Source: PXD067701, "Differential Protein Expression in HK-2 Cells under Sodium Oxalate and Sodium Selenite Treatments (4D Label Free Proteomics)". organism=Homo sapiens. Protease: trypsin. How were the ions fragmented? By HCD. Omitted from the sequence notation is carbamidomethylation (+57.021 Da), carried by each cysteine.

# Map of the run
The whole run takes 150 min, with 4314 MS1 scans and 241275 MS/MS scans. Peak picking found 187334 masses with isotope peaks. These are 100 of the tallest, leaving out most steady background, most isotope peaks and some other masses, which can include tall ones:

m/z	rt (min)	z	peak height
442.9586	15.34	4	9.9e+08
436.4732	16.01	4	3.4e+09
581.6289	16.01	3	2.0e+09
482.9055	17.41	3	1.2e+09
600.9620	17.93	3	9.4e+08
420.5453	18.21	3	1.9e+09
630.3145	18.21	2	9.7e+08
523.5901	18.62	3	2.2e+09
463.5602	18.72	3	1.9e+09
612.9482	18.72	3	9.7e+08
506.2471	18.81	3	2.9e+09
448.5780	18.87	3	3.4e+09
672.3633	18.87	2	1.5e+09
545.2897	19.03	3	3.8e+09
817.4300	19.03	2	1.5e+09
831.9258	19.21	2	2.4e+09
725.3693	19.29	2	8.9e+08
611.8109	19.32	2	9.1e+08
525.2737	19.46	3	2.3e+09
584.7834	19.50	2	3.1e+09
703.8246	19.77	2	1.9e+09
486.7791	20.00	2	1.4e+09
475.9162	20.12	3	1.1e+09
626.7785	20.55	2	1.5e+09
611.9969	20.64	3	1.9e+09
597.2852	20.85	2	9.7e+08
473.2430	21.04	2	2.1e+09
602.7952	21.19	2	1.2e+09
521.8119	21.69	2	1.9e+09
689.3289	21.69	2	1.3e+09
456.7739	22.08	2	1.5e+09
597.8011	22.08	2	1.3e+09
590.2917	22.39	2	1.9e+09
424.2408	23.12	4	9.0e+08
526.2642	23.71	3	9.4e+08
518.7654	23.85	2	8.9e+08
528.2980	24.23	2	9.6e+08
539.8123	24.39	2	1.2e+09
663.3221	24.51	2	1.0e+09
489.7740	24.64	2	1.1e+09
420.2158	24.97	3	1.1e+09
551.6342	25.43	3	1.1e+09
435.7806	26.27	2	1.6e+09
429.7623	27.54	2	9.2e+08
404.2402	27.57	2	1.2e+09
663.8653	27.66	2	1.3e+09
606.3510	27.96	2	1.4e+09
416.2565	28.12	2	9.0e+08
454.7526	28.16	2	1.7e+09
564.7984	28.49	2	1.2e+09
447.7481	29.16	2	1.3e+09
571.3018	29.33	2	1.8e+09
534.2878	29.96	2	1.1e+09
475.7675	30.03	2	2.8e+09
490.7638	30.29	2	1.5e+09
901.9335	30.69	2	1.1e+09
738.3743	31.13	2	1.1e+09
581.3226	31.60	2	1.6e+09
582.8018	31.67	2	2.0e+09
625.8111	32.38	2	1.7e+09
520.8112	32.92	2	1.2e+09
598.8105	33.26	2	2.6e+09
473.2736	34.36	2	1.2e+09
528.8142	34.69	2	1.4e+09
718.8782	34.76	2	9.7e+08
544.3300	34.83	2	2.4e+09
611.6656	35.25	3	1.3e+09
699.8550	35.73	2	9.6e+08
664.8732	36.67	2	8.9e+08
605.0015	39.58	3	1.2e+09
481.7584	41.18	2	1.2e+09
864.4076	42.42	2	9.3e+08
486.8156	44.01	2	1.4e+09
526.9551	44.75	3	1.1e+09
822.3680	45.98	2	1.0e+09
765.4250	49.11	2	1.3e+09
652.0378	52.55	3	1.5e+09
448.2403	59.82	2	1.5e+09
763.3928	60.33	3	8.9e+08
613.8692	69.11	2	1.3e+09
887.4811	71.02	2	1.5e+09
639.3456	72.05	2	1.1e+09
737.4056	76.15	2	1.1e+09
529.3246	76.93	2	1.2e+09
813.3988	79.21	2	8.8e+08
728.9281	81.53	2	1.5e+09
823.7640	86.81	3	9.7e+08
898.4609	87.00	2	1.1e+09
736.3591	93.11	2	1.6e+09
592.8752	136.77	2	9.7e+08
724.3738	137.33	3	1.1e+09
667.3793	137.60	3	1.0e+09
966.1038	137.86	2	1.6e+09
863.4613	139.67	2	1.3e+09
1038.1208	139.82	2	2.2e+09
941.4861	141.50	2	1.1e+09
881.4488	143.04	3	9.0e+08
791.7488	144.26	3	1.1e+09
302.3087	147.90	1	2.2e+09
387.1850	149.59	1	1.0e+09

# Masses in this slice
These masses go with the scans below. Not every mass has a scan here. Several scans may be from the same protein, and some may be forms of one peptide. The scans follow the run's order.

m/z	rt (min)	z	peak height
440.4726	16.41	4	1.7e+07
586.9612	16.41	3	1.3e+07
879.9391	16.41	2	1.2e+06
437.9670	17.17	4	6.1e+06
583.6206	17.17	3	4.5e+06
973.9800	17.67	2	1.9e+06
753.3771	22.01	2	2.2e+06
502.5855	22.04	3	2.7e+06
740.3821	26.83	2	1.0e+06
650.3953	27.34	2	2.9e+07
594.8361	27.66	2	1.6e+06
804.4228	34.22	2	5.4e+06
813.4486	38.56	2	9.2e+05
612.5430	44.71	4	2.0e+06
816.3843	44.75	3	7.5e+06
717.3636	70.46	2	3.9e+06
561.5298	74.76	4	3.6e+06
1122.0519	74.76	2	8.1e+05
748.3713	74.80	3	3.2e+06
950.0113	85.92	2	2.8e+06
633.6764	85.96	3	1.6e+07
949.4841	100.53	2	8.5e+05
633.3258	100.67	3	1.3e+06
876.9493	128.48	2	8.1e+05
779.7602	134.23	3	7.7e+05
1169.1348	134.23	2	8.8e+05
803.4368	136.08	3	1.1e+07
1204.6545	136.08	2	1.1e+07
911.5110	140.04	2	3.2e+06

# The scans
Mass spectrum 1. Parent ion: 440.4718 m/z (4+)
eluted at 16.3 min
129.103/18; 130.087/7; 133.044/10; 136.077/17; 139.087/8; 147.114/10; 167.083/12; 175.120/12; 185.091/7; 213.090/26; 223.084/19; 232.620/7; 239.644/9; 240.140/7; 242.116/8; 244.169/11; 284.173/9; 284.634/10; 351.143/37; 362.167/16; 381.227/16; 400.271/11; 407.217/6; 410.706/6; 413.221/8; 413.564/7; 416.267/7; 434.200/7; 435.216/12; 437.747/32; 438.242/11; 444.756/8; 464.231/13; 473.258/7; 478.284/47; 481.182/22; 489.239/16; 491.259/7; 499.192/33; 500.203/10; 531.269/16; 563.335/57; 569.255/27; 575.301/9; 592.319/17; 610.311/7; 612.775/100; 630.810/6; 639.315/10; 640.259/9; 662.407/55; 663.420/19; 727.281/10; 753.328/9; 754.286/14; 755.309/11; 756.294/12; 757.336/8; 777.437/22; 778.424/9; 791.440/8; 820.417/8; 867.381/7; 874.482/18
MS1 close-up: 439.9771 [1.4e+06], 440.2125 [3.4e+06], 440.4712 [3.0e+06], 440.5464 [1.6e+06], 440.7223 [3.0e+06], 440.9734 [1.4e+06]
Proposed peptide: HFRCPPGSPMNPPHK, 99%
Peak labels: y1-H2O+ (129.103), y1-NH3+ (130.087), Imm-C(cam) (133.044), y1+ (147.114), y4++ (239.644), y2+ (284.173), y3+ (381.227), y7++ (410.706), y4+ (478.284), y10++ (531.269), y5-NH3+ (575.301), y5+ (592.319), y7+ (820.417)

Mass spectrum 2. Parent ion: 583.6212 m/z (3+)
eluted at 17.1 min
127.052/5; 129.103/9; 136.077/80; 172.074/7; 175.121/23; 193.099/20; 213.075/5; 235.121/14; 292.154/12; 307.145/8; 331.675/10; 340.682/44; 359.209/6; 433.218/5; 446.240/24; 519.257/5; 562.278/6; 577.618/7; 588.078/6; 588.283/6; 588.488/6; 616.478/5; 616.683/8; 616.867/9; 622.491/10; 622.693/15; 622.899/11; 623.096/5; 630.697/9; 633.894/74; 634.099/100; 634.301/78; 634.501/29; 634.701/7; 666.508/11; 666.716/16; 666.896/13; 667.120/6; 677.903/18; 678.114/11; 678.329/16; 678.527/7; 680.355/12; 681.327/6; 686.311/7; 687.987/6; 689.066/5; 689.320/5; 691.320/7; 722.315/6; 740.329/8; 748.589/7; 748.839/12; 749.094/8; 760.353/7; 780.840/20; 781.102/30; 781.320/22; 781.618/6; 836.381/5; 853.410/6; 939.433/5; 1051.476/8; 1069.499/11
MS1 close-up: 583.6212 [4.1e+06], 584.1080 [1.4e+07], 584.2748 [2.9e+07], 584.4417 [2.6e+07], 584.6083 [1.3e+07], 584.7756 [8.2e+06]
Proposed peptide: ESSHEGLITDPHSPSR, 90%
Peak labels: y1+ (175.121), y5++ (292.154), y6-H2O++ (331.675), y6++ (340.682), y3+ (359.209), y4+ (446.240), prec-H2O+++ (577.618), y6+ (680.355), b7-H2O+ (722.315), b7+ (740.329), b8+ (853.410), b10-H2O+ (1051.476), b10+ (1069.499)

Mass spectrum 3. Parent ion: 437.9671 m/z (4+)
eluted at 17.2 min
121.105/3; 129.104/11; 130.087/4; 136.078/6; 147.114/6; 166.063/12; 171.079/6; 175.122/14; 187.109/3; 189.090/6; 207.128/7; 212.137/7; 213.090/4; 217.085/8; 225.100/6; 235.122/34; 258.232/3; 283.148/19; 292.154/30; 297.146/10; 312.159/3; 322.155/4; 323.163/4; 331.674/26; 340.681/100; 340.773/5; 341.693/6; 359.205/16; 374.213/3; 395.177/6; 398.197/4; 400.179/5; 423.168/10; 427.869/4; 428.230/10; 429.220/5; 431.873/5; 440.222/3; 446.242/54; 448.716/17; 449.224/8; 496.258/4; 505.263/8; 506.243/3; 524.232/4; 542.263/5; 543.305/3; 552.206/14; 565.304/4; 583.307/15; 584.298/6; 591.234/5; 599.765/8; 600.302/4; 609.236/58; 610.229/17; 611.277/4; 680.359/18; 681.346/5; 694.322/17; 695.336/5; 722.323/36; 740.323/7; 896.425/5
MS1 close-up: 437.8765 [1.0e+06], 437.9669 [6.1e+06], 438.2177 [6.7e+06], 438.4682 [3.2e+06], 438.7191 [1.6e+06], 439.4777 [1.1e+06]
Same neutral mass as scan 2, in a different charge state and at about the same time. Shared peaks include that scan's b7+, y1+, y3+, y4+, y5++, y6+ and y6++.
Proposed peptide: ESSHEGLITDPHSPSR, 99%
Peak labels: y1+ (175.122), a2+ (189.090), internal PH-CO (207.128), internal DP (213.090), b2+ (217.085), internal SH (225.100), internal PH (235.122), y5-H2O++ (283.148), y5++ (292.154), internal PHS (322.155), y6-H2O++ (331.674), y6++ (340.681), y3+ (359.205), y7++ (398.197), b4-H2O+ (423.168), y4-H2O+ (428.230), y4-NH3+ (429.220), y4+ (446.242), y8++ (448.716), y9-H2O++ (496.258), y9++ (505.263), internal PHSPS (506.243), b5-H2O+ (552.206), y5+ (583.307), b6-H2O+ (609.236), y6+ (680.359), b7-H2O+ (722.323), b7+ (740.323), y8+ (896.425)

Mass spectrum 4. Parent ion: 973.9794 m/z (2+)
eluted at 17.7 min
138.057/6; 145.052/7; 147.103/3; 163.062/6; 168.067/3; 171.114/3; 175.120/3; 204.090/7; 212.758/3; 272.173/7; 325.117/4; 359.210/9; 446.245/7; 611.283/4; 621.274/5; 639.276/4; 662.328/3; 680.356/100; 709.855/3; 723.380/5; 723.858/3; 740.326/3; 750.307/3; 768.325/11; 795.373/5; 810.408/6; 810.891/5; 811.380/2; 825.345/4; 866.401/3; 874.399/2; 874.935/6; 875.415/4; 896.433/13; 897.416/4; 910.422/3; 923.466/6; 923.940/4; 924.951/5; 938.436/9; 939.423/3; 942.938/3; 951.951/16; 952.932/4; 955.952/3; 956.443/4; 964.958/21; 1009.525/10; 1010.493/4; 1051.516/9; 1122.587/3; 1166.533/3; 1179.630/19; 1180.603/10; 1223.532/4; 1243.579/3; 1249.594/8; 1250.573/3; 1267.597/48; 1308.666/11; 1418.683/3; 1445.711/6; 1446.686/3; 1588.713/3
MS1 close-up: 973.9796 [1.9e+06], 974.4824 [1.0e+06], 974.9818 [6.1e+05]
Against scan 2, the neutral mass is about 198.10 Da heavier. Recurring here: that scan's y1+, y3+, y4+ and y6+. Moved by the same mass: that scan's b7+ to 938.436 (b9+ here), b8+ to 1051.516 (b10+ here), b10+ to 1267.597 (b12+ here).
Proposed peptide: TPESSHEGLITDPHSPSR, 99%
Peak labels: a2+ (171.114), y1+ (175.120), y3+ (359.210), y4+ (446.245), a6+ (611.283), b6-H2O+ (621.274), b6+ (639.276), y6-H2O+ (662.328), y6+ (680.356), y13++ (723.380), a7+ (740.326), b7-H2O+ (750.307), b7+ (768.325), y7+ (795.373), y15++ (810.408), b8+ (825.345), y16-NH3++ (866.401), y16++ (874.935), y8+ (896.433), y17++ (923.466), b9+ (938.436), prec-H2O++ (964.958), y9+ (1009.525), b10+ (1051.516), y10+ (1122.587), y11+ (1179.630), b12-H2O+ (1249.594), b12+ (1267.597), y12+ (1308.666), y13+ (1445.711), b15+ (1588.713)

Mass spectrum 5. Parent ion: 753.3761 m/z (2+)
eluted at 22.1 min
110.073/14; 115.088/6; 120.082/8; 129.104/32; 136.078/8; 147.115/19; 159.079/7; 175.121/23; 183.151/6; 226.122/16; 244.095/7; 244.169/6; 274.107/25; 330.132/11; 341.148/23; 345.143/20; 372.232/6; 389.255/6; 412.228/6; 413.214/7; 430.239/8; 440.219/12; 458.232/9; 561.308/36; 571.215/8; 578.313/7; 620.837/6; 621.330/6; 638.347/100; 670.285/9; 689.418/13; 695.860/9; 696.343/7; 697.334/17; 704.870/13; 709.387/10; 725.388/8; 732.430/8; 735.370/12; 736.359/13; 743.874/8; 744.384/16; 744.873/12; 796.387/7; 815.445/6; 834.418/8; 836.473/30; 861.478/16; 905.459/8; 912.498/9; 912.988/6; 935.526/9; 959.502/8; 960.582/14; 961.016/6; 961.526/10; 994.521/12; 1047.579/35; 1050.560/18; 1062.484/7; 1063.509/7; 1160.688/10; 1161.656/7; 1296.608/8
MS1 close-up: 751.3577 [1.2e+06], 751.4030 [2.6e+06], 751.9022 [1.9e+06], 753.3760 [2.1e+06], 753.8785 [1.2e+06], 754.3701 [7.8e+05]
Proposed peptide: DDPQDVFKPTTSR, 99%
Peak labels: Imm-F (120.082), y1+ (175.121), internal DPQ (341.148), internal PQDV (440.219), y5+ (561.308), b5+ (571.215), y11++ (638.347), b6+ (670.285), y12++ (695.860), y7+ (836.473), y9+ (1050.560)

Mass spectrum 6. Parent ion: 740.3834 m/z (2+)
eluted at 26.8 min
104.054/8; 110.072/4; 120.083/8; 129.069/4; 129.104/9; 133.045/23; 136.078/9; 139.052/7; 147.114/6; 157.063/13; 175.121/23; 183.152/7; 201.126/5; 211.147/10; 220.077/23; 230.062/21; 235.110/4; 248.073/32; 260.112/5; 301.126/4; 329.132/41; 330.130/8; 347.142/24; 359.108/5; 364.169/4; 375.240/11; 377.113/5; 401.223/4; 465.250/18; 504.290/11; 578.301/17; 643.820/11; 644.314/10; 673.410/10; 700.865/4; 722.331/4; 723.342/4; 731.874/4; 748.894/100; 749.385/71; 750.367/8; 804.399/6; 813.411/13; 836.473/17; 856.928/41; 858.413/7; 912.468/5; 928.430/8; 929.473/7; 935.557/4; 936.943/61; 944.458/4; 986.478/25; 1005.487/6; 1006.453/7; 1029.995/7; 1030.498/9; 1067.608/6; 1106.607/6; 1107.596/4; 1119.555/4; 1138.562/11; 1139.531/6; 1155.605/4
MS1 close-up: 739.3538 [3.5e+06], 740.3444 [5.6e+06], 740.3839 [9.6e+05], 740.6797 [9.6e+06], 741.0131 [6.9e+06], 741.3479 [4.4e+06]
Proposed peptide: MNQGNVYGQITVR, 80%
Peak labels: Imm-M (104.054), Imm-Y (136.078), y1+ (175.121), y3+ (375.240), y6+ (673.410), prec-NH3++ (731.874), y7+ (836.473), y10+ (1106.607)

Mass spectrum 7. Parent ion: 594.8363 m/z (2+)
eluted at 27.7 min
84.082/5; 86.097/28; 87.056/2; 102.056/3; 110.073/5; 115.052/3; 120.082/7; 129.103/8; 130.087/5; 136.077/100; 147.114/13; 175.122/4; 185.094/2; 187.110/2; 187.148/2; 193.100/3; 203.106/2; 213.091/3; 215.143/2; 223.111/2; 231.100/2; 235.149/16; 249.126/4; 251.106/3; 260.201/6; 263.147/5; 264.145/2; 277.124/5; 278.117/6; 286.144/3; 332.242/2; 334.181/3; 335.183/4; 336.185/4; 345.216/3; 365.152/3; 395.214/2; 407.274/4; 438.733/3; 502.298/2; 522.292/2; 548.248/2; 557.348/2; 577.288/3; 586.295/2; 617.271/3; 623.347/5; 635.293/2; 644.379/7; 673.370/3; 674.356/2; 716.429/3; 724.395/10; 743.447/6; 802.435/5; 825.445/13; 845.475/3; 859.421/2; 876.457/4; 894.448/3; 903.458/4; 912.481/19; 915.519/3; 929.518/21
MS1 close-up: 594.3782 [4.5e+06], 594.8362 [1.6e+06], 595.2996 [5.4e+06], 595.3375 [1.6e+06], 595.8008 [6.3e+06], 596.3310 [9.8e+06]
Proposed peptide: ETIETINQLK, 80%
Peak labels: Imm-K-NH3 (84.082), Imm-L/I (86.097), Imm-N (87.056), a1+ (102.056), y1-H2O+ (129.103), y1-NH3+ (130.087), y1+ (147.114), a2+ (203.106), b2-H2O+ (213.091), b2+ (231.100), y2+ (260.201), y4+ (502.298), y6+ (716.429), y7+ (845.475)

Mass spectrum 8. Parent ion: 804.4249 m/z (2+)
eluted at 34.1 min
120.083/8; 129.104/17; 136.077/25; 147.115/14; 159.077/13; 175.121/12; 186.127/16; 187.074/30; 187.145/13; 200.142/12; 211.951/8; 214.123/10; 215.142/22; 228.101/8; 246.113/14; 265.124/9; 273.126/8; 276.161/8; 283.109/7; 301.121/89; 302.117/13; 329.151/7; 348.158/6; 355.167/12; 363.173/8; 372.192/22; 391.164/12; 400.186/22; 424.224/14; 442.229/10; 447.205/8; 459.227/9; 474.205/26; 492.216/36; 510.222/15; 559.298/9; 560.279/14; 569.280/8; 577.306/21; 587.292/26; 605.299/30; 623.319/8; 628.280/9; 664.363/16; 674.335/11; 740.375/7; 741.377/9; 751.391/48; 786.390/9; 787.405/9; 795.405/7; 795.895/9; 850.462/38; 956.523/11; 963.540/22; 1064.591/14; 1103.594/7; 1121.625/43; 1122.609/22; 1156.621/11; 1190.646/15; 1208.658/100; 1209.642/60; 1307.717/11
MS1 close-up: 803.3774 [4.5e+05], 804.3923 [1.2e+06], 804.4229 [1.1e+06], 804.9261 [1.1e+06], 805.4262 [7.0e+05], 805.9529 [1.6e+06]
Proposed peptide: DANVSGTLVSSSTLEK, 99%
Peak labels: y1-H2O+ (129.104), y1+ (147.115), a2+ (159.077), b2+ (187.074), internal SGT-H2O (228.101), internal SGT (246.113), a3+ (273.126), y2+ (276.161), b3-H2O+ (283.109), b3+ (301.121), a4+ (372.192), b4+ (400.186), y6+ (664.363), b8-H2O+ (740.375), y7+ (751.391), prec-H2O++ (795.405), prec-NH3++ (795.895), y8+ (850.462), y9+ (963.540), y10+ (1064.591), y11-H2O+ (1103.594), y11+ (1121.625), y12-H2O+ (1190.646), y12+ (1208.658), y13+ (1307.717)

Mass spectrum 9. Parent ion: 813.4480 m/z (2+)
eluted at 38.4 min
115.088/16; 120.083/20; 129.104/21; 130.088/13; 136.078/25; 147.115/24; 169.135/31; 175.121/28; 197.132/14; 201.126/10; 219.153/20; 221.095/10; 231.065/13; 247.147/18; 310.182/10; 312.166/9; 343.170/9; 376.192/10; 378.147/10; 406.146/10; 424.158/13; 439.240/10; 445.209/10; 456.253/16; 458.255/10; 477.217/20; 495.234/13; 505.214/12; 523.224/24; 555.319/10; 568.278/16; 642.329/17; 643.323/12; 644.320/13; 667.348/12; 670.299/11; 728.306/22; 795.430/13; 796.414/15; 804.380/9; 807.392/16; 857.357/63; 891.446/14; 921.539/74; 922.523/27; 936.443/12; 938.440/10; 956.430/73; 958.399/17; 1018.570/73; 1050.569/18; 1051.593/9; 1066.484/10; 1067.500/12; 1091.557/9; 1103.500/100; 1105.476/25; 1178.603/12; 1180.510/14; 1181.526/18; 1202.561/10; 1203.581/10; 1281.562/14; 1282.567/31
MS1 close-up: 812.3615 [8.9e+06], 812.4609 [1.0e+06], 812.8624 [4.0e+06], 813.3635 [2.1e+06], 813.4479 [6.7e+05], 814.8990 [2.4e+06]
Proposed peptide: FVESLEPSHVVQVR, 75%
Peak labels: Imm-F (120.083), y1+ (175.121), a2+ (219.153), b2+ (247.147), b3+ (376.192), y8+ (921.539)

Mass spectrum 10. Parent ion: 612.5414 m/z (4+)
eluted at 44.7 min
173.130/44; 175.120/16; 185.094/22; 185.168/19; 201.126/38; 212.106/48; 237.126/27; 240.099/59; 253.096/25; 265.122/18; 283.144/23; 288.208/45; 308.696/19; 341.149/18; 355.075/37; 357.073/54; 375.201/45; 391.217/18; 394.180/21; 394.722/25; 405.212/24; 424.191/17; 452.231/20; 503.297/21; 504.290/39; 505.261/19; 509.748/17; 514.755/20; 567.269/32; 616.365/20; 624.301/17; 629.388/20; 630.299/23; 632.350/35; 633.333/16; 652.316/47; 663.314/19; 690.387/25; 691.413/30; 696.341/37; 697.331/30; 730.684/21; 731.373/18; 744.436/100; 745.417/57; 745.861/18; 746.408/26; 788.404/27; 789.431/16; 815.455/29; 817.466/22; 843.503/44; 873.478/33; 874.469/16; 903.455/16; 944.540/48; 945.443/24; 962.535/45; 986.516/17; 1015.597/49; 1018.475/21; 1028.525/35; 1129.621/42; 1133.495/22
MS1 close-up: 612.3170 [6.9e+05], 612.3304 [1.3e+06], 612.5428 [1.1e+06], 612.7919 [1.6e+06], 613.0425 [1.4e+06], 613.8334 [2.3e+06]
Proposed peptide: EQTTVDHFWGLDDDGDLKGGNK, 99%
Peak labels: b2-H2O+ (240.099), y6++ (308.696), b3-H2O+ (341.149), y4+ (375.201), y8++ (394.722), y9++ (452.231), y5+ (503.297), y10++ (509.748), y11++ (567.269), y17+++ (630.299), y13++ (652.316), y18+++ (663.314), y20+++ (730.684), y9+ (903.455), y10+ (1018.475), y11+ (1133.495)

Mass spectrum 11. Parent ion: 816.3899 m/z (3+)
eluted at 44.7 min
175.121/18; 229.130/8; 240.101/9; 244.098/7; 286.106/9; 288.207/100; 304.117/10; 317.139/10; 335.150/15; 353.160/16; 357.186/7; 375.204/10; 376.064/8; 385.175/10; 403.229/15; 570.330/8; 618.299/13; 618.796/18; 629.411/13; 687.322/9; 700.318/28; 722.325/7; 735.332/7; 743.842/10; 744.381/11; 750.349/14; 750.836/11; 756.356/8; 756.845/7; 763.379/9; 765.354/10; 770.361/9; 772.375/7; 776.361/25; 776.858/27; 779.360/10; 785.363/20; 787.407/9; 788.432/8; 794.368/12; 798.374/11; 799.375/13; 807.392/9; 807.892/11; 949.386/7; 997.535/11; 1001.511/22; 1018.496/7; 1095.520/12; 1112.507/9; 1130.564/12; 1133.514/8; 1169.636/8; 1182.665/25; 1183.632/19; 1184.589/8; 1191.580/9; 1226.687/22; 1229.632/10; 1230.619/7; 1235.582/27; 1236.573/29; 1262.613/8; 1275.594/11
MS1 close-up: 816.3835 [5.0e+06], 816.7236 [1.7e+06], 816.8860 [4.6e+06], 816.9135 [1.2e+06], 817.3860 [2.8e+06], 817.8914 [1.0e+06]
Same neutral mass as scan 10, in a different charge state and at about the same time. Recurring here: scan 10's y4+, y10+ and y11+.
Proposed peptide: EQTTVDHFWGLDDDGDLKGGNK, 60%
Peak labels: b2-H2O+ (240.101), y4+ (375.204), y8+ (788.432), y10+ (1018.496), y20++ (1095.520), y11+ (1133.514)

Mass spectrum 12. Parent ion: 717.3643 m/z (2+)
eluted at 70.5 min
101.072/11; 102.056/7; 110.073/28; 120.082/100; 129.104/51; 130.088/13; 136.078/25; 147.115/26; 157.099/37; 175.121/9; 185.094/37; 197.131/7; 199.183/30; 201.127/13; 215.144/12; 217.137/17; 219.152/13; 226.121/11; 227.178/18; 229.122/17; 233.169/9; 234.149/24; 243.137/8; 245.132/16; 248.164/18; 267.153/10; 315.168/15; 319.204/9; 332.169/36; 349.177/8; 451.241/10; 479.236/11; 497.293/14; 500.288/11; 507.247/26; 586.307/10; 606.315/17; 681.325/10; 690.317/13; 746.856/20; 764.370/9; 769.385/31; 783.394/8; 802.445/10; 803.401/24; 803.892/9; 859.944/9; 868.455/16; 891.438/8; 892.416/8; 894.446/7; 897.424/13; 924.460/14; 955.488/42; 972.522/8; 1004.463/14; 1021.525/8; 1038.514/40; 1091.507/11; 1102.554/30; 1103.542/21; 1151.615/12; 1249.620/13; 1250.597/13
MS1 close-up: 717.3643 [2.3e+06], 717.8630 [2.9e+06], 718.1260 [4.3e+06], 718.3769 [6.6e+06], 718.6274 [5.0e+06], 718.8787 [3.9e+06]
Proposed peptide: SPFFSVYVSADSK, 99%
Peak labels: Imm-F (120.082), y1-H2O+ (129.104), y1-NH3+ (130.088), Imm-Y (136.078), y1+ (147.115), a2+ (157.099), b2+ (185.094), y2+ (234.149), b3+ (332.169), y3+ (349.177), a4+ (451.241), b4+ (479.236), y5+ (507.247), y6+ (606.315), y7+ (769.385), y8+ (868.455), y9+ (955.488), y10+ (1102.554), y11+ (1249.620)

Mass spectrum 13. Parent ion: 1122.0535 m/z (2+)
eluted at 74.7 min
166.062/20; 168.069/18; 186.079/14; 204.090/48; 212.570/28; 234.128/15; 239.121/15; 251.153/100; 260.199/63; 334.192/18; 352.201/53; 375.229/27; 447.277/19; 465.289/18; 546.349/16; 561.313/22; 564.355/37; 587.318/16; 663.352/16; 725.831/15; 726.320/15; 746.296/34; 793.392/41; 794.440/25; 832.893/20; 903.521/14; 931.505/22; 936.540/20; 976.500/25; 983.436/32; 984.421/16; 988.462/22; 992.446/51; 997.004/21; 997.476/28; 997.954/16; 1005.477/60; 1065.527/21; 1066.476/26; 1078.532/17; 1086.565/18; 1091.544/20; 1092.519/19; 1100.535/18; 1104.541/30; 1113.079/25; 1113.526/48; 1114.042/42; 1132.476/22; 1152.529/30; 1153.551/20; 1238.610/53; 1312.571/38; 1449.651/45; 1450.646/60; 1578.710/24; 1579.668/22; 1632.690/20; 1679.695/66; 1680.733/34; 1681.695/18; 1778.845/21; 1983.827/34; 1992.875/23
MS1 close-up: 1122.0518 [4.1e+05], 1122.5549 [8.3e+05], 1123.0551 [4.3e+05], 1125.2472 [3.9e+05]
Proposed peptide: LHTLVTEHCFPDMTWDIK, 99%
Peak labels: b2+ (251.153), y2+ (260.199), b3-H2O+ (334.192), b3+ (352.201), y3+ (375.229), b4-H2O+ (447.277), b4+ (465.289), b5-H2O+ (546.349), y4+ (561.313), b5+ (564.355), b12++ (725.831), y6+ (793.392), b7+ (794.440), b14-H2O++ (832.893), b8+ (931.505), b16-H2O++ (983.436), y8-NH3+ (988.462), b16++ (992.446), y8+ (1005.477), b9+ (1091.544), prec-NH3++ (1113.526), y9+ (1152.529), b10+ (1238.610), y10+ (1312.571), y11+ (1449.651), y11+ M+1 (1450.646), y12+ (1578.710), y13+ (1679.695)

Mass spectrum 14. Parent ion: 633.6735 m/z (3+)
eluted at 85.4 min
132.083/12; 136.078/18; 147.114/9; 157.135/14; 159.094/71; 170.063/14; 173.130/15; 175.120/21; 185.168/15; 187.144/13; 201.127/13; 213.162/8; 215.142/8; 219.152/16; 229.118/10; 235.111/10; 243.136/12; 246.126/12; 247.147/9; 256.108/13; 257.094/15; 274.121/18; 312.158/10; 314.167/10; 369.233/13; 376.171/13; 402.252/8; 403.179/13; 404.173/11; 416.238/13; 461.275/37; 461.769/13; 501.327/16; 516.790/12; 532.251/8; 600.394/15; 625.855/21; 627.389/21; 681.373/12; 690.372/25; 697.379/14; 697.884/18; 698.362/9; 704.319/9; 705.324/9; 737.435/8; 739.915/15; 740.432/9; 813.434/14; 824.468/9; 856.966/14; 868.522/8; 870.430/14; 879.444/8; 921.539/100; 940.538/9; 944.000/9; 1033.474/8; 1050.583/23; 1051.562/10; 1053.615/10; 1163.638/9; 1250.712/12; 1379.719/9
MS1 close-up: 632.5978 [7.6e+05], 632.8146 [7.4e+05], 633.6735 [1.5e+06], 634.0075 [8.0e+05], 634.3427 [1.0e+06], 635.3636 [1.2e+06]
Proposed peptide: WSFVESLEPSHVVQVR, 99%
Peak labels: Imm-W (159.094), internal SL-CO (173.130), y1+ (175.120), internal SL (201.127), internal LE-CO (215.142), internal FV-CO (219.152), internal SF (235.111), internal LE (243.136), a2+ (246.126), internal FV (247.147), b2-H2O+ (256.108), b2+ (274.121), y6++ (369.233), y3+ (402.252), b3-H2O+ (403.179), y8++ (461.275), y4+ (501.327), y9-H2O++ (516.790), y5+ (600.394), y11++ (625.855), y12-H2O++ (681.373), y12++ (690.372), y6+ (737.435), y13++ (739.915), y14++ (813.434), y7+ (824.468), y15++ (856.966), y8+ (921.539), y9+ (1050.583), y10+ (1163.638), y11+ (1250.712), y12+ (1379.719)

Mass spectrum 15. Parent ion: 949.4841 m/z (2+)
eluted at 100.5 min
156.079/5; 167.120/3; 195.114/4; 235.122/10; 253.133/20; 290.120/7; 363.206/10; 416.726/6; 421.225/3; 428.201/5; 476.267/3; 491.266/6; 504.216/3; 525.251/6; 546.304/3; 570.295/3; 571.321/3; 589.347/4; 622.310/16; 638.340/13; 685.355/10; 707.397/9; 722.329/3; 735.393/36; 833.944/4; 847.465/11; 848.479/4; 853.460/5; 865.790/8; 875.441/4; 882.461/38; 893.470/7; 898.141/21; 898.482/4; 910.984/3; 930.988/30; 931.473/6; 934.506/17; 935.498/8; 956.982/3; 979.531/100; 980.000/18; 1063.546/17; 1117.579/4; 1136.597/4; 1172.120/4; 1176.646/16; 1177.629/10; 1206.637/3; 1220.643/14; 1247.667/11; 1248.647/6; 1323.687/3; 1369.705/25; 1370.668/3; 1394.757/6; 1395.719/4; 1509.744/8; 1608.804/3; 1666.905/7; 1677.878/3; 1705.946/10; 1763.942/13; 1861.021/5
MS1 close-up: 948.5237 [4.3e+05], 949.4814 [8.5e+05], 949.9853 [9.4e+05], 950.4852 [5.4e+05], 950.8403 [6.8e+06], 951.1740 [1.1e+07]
Proposed peptide: TGMVDFALESGGGSILSTR, 90%
Peak labels: b3+ (290.120), y3+ (363.206), b5+ (504.216), b7+ (722.329), y9+ (847.465), y10+ (934.506), y11+ (1063.546), y12+ (1176.646), y13+ (1247.667), y14+ (1394.757), y15+ (1509.744), y16+ (1608.804)

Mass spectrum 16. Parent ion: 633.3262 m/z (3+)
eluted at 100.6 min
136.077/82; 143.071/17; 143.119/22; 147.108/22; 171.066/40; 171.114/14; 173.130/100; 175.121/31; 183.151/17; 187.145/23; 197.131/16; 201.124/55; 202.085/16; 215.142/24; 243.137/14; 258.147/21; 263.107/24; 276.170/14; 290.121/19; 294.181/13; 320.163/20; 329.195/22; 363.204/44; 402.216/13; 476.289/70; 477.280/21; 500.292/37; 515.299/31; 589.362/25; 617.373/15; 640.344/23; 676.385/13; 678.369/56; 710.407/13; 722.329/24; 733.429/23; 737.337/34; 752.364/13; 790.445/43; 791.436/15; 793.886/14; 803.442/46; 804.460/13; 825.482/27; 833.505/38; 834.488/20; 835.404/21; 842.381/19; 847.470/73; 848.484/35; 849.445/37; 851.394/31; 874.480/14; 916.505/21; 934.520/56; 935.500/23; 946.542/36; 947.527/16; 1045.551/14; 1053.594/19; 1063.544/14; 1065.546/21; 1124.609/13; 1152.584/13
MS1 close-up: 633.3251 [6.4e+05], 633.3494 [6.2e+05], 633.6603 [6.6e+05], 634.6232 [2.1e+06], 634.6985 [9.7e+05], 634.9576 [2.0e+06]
Same neutral mass as scan 15, at another charge and at about the same time. Shared peaks include scan 15's b3+, b7+, y3+, y9+, y10+ and y11+.
Proposed peptide: TGMVDFALESGGGSILSTR, 99%
Peak labels: y1+ (175.121), internal SGG (202.085), internal GSI (258.147), y2+ (276.170), b3+ (290.121), y3+ (363.204), y4+ (476.289), y5+ (589.362), b7+ (722.329), y7+ (733.429), y8+ (790.445), b8+ (835.404), y9+ (847.470), y10-H2O+ (916.505), y10+ (934.520), y11-H2O+ (1045.551), y11+ (1063.544)

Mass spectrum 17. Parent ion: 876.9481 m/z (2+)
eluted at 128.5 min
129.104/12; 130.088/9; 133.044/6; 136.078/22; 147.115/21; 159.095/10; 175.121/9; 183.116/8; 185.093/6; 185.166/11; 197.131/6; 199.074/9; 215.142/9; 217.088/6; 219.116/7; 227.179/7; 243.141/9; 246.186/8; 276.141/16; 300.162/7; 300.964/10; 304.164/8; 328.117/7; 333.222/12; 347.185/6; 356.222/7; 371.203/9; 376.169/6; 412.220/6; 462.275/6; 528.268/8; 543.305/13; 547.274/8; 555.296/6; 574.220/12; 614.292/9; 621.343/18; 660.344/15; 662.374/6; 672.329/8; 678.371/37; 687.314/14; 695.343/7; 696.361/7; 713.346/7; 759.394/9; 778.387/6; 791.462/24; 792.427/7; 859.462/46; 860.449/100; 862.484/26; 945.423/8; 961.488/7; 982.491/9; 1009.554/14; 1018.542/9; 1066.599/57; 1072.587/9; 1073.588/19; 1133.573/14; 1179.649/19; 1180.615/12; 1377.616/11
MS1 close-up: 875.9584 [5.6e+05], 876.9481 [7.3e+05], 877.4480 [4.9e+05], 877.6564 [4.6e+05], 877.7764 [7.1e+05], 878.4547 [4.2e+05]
Proposed peptide: DTENNLGFALGPMFVK, 99%
Peak labels: y1-H2O+ (129.104), y1-NH3+ (130.088), y1+ (147.115), b2-H2O+ (199.074), b2+ (217.088), y2+ (246.186), b3-H2O+ (328.117), internal PMF (376.169), b5+ (574.220), y5+ (621.343), y6+ (678.371), b6+ (687.314), y7+ (791.462), y8+ (862.484), y9+ (1009.554), y10+ (1066.599), y11+ (1179.649)

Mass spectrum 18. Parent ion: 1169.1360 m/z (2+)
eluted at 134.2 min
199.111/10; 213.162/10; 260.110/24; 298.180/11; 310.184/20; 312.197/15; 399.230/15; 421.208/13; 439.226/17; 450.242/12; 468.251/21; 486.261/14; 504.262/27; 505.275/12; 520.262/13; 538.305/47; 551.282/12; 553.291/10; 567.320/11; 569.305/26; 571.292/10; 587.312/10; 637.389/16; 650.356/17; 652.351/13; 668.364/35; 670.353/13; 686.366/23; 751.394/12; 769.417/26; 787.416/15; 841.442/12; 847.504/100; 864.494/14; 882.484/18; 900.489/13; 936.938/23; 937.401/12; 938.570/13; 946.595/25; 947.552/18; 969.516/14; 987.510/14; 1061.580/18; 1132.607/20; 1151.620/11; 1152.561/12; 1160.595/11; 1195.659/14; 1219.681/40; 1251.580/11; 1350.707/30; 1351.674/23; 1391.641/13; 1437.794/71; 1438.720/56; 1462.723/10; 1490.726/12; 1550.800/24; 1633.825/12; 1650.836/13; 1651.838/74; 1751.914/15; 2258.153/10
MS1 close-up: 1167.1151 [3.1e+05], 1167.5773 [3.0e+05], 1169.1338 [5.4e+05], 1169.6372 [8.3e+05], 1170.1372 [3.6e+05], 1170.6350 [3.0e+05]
Proposed peptide: TPLSSTVTLSMSADVPLVVEYK, 99%
Peak labels: b2+ (199.111), internal LV (213.162), internal PLS (298.180), y2+ (310.184), b3+ (312.197), b4+ (399.230), y3-H2O+ (421.208), y3+ (439.226), b5-H2O+ (468.251), b5+ (486.261), b6-H2O+ (569.305), b6+ (587.312), b7-H2O+ (668.364), b7+ (686.366), b8-H2O+ (769.417), b8+ (787.416), y7+ (847.504), b9-H2O+ (882.484), b9+ (900.489), b10-H2O+ (969.516), y9+ (1061.580), y10+ (1132.607), prec-NH3++ (1160.595), y11+ (1219.681), y12+ (1350.707), b15+ (1490.726), y14+ (1550.800), y15-H2O+ (1633.825), y15+ (1651.838)

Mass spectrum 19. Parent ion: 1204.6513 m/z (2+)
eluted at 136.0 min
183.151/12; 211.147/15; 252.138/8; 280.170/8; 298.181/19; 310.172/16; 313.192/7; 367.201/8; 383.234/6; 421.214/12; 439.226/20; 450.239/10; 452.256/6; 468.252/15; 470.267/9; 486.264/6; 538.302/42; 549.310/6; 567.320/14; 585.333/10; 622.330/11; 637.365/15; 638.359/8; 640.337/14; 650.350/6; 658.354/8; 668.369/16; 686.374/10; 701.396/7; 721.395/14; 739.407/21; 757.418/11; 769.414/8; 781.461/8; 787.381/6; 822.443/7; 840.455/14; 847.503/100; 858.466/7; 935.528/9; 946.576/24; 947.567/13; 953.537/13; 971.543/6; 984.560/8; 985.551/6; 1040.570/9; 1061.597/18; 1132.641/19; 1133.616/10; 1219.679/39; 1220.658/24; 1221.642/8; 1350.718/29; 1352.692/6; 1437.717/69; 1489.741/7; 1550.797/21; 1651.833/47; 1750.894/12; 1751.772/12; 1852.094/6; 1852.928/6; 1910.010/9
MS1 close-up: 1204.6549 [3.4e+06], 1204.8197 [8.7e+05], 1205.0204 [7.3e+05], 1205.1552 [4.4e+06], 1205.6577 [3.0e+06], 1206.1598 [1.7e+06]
Relative to scan 18, this peptide measures about 71.03 Da heavier. Recurring here: that scan's y3+, y7+, y9+, y11+ and y12+. Shifted by that mass: scan 18's b3+ to 383.234 (b4+ here), b4+ to 470.267 (b5+ here), b6+ to 658.354 (b7+ here), b8+ to 858.466 (b9+ here).
Proposed peptide: ATPLSSTVTLSMSADVPLVVEYK, 99%
Peak labels: internal PL-CO (183.151), internal PL (211.147), b3-H2O+ (252.138), internal PLS-H2O (280.170), internal PLS (298.181), b4+ (383.234), y3-H2O+ (421.214), y3+ (439.226), b5-H2O+ (452.256), b5+ (470.267), internal PLSST (486.264), y4+ (538.302), internal PLSSTV (585.333), y5+ (637.365), b7-H2O+ (640.337), b7+ (658.354), internal PLVVEY (701.396), b8-H2O+ (739.407), b8+ (757.418), b9-H2O+ (840.455), y7+ (847.503), b9+ (858.466), y8+ (946.576), b10-H2O+ (953.537), b10+ (971.543), b11-H2O+ (1040.570), y9+ (1061.597), y10+ (1132.641), y11+ (1219.679), y12+ (1350.718)

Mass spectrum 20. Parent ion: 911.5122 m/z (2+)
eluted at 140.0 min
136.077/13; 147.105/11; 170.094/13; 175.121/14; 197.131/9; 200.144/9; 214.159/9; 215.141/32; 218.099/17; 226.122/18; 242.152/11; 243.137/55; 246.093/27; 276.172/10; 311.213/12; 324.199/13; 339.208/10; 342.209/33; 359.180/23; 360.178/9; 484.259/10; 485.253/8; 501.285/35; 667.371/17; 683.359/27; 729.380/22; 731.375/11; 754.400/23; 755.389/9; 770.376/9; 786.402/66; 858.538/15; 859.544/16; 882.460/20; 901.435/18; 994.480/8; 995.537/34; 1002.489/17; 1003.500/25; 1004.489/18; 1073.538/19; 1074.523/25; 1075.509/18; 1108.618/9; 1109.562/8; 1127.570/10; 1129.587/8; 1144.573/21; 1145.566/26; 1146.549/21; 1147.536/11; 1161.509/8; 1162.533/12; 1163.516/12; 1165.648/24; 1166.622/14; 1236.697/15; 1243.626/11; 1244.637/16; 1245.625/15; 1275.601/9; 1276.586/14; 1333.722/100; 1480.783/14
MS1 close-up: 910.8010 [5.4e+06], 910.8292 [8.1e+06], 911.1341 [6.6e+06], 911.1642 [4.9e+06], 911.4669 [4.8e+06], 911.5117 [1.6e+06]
Proposed peptide: EIVFPAGILQAPFYTR, 99%
Peak labels: Imm-Y (136.077), y1+ (175.121), a2+ (215.141), internal PAG (226.122), internal AGI (242.152), b2+ (243.137), y2+ (276.172), b3-H2O+ (324.199), internal PAGI (339.208), b3+ (342.209), y12++ (667.371), y5+ (683.359), y6+ (754.400), y7+ (882.460), y8+ (995.537), y9+ (1108.618), y10+ (1165.648), b12+ (1236.697), y12+ (1333.722), y13+ (1480.783)

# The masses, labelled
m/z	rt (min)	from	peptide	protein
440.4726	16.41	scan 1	HFRCPPGSPMNPPHK	ECE1
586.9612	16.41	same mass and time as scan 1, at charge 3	HFRCPPGSPMNPPHK	ECE1
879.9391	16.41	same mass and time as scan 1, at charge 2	HFRCPPGSPMNPPHK	ECE1
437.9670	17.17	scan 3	ESSHEGLITDPHSPSR	ECE1
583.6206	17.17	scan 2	ESSHEGLITDPHSPSR	ECE1
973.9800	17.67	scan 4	TPESSHEGLITDPHSPSR	ECE1
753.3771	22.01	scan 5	DDPQDVFKPTTSR	SUN1
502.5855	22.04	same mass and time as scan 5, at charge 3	DDPQDVFKPTTSR	SUN1
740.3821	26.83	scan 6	MNQGNVYGQITVR (uncertain)	MRPL45, if the peptide is right
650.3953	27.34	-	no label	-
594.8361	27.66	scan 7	ETIETINQLK (uncertain)	SMARCD1, if the peptide is right
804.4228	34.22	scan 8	DANVSGTLVSSSTLEK	PAWR
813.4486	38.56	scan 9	FVESLEPSHVVQVR (uncertain)	MRPL45, if the peptide is right
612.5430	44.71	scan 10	EQTTVDHFWGLDDDGDLKGGNK	SUN1
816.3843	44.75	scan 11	EQTTVDHFWGLDDDGDLKGGNK (uncertain)	SUN1, if the peptide is right
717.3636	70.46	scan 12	SPFFSVYVSADSK	ECE1
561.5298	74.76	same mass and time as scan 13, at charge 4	LHTLVTEHCFPDMTWDIK	MRPL45
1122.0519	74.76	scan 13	LHTLVTEHCFPDMTWDIK	MRPL45
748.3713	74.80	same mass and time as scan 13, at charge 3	LHTLVTEHCFPDMTWDIK	MRPL45
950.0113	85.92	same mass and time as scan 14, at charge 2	WSFVESLEPSHVVQVR	MRPL45
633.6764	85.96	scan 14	WSFVESLEPSHVVQVR	MRPL45
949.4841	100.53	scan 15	TGMVDFALESGGGSILSTR	SUN1
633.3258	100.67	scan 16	TGMVDFALESGGGSILSTR	SUN1
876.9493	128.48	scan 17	DTENNLGFALGPMFVK	ECE1
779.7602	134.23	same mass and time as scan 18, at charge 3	TPLSSTVTLSMSADVPLVVEYK	PCNA
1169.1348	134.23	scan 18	TPLSSTVTLSMSADVPLVVEYK	PCNA
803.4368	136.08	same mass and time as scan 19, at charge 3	ATPLSSTVTLSMSADVPLVVEYK	PCNA
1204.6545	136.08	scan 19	ATPLSSTVTLSMSADVPLVVEYK	PCNA
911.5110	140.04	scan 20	EIVFPAGILQAPFYTR	ECE1

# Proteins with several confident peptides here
- Scans 1, 2, 3, 4, 12, 17 and 20: 6 peptides of Endothelin-converting enzyme 1 (ECE1, P42892). These scans cover residues 234-246, 438-453, 575-590, 719-736 and 752-766 of its 770 residues.
- Scans 5, 10, 15 and 16: 3 peptides of SUN domain-containing protein 1 (SUN1, O94901). These scans cover residues 142-163, 333-345 and 611-629 of its 785 residues. Scan 11 may belong here too.
- Scans 13 and 14: 2 peptides of Large ribosomal subunit protein mL45 (MRPL45, Q9BRJ2). These scans cover residues 160-177 and 183-198 of its 306 residues. Scans 6 and 9 may belong here too.
- Scans 18 and 19: 2 peptides of Proliferating cell nuclear antigen (PCNA, P12004). These scans cover residues 218-240 of its 261 residues.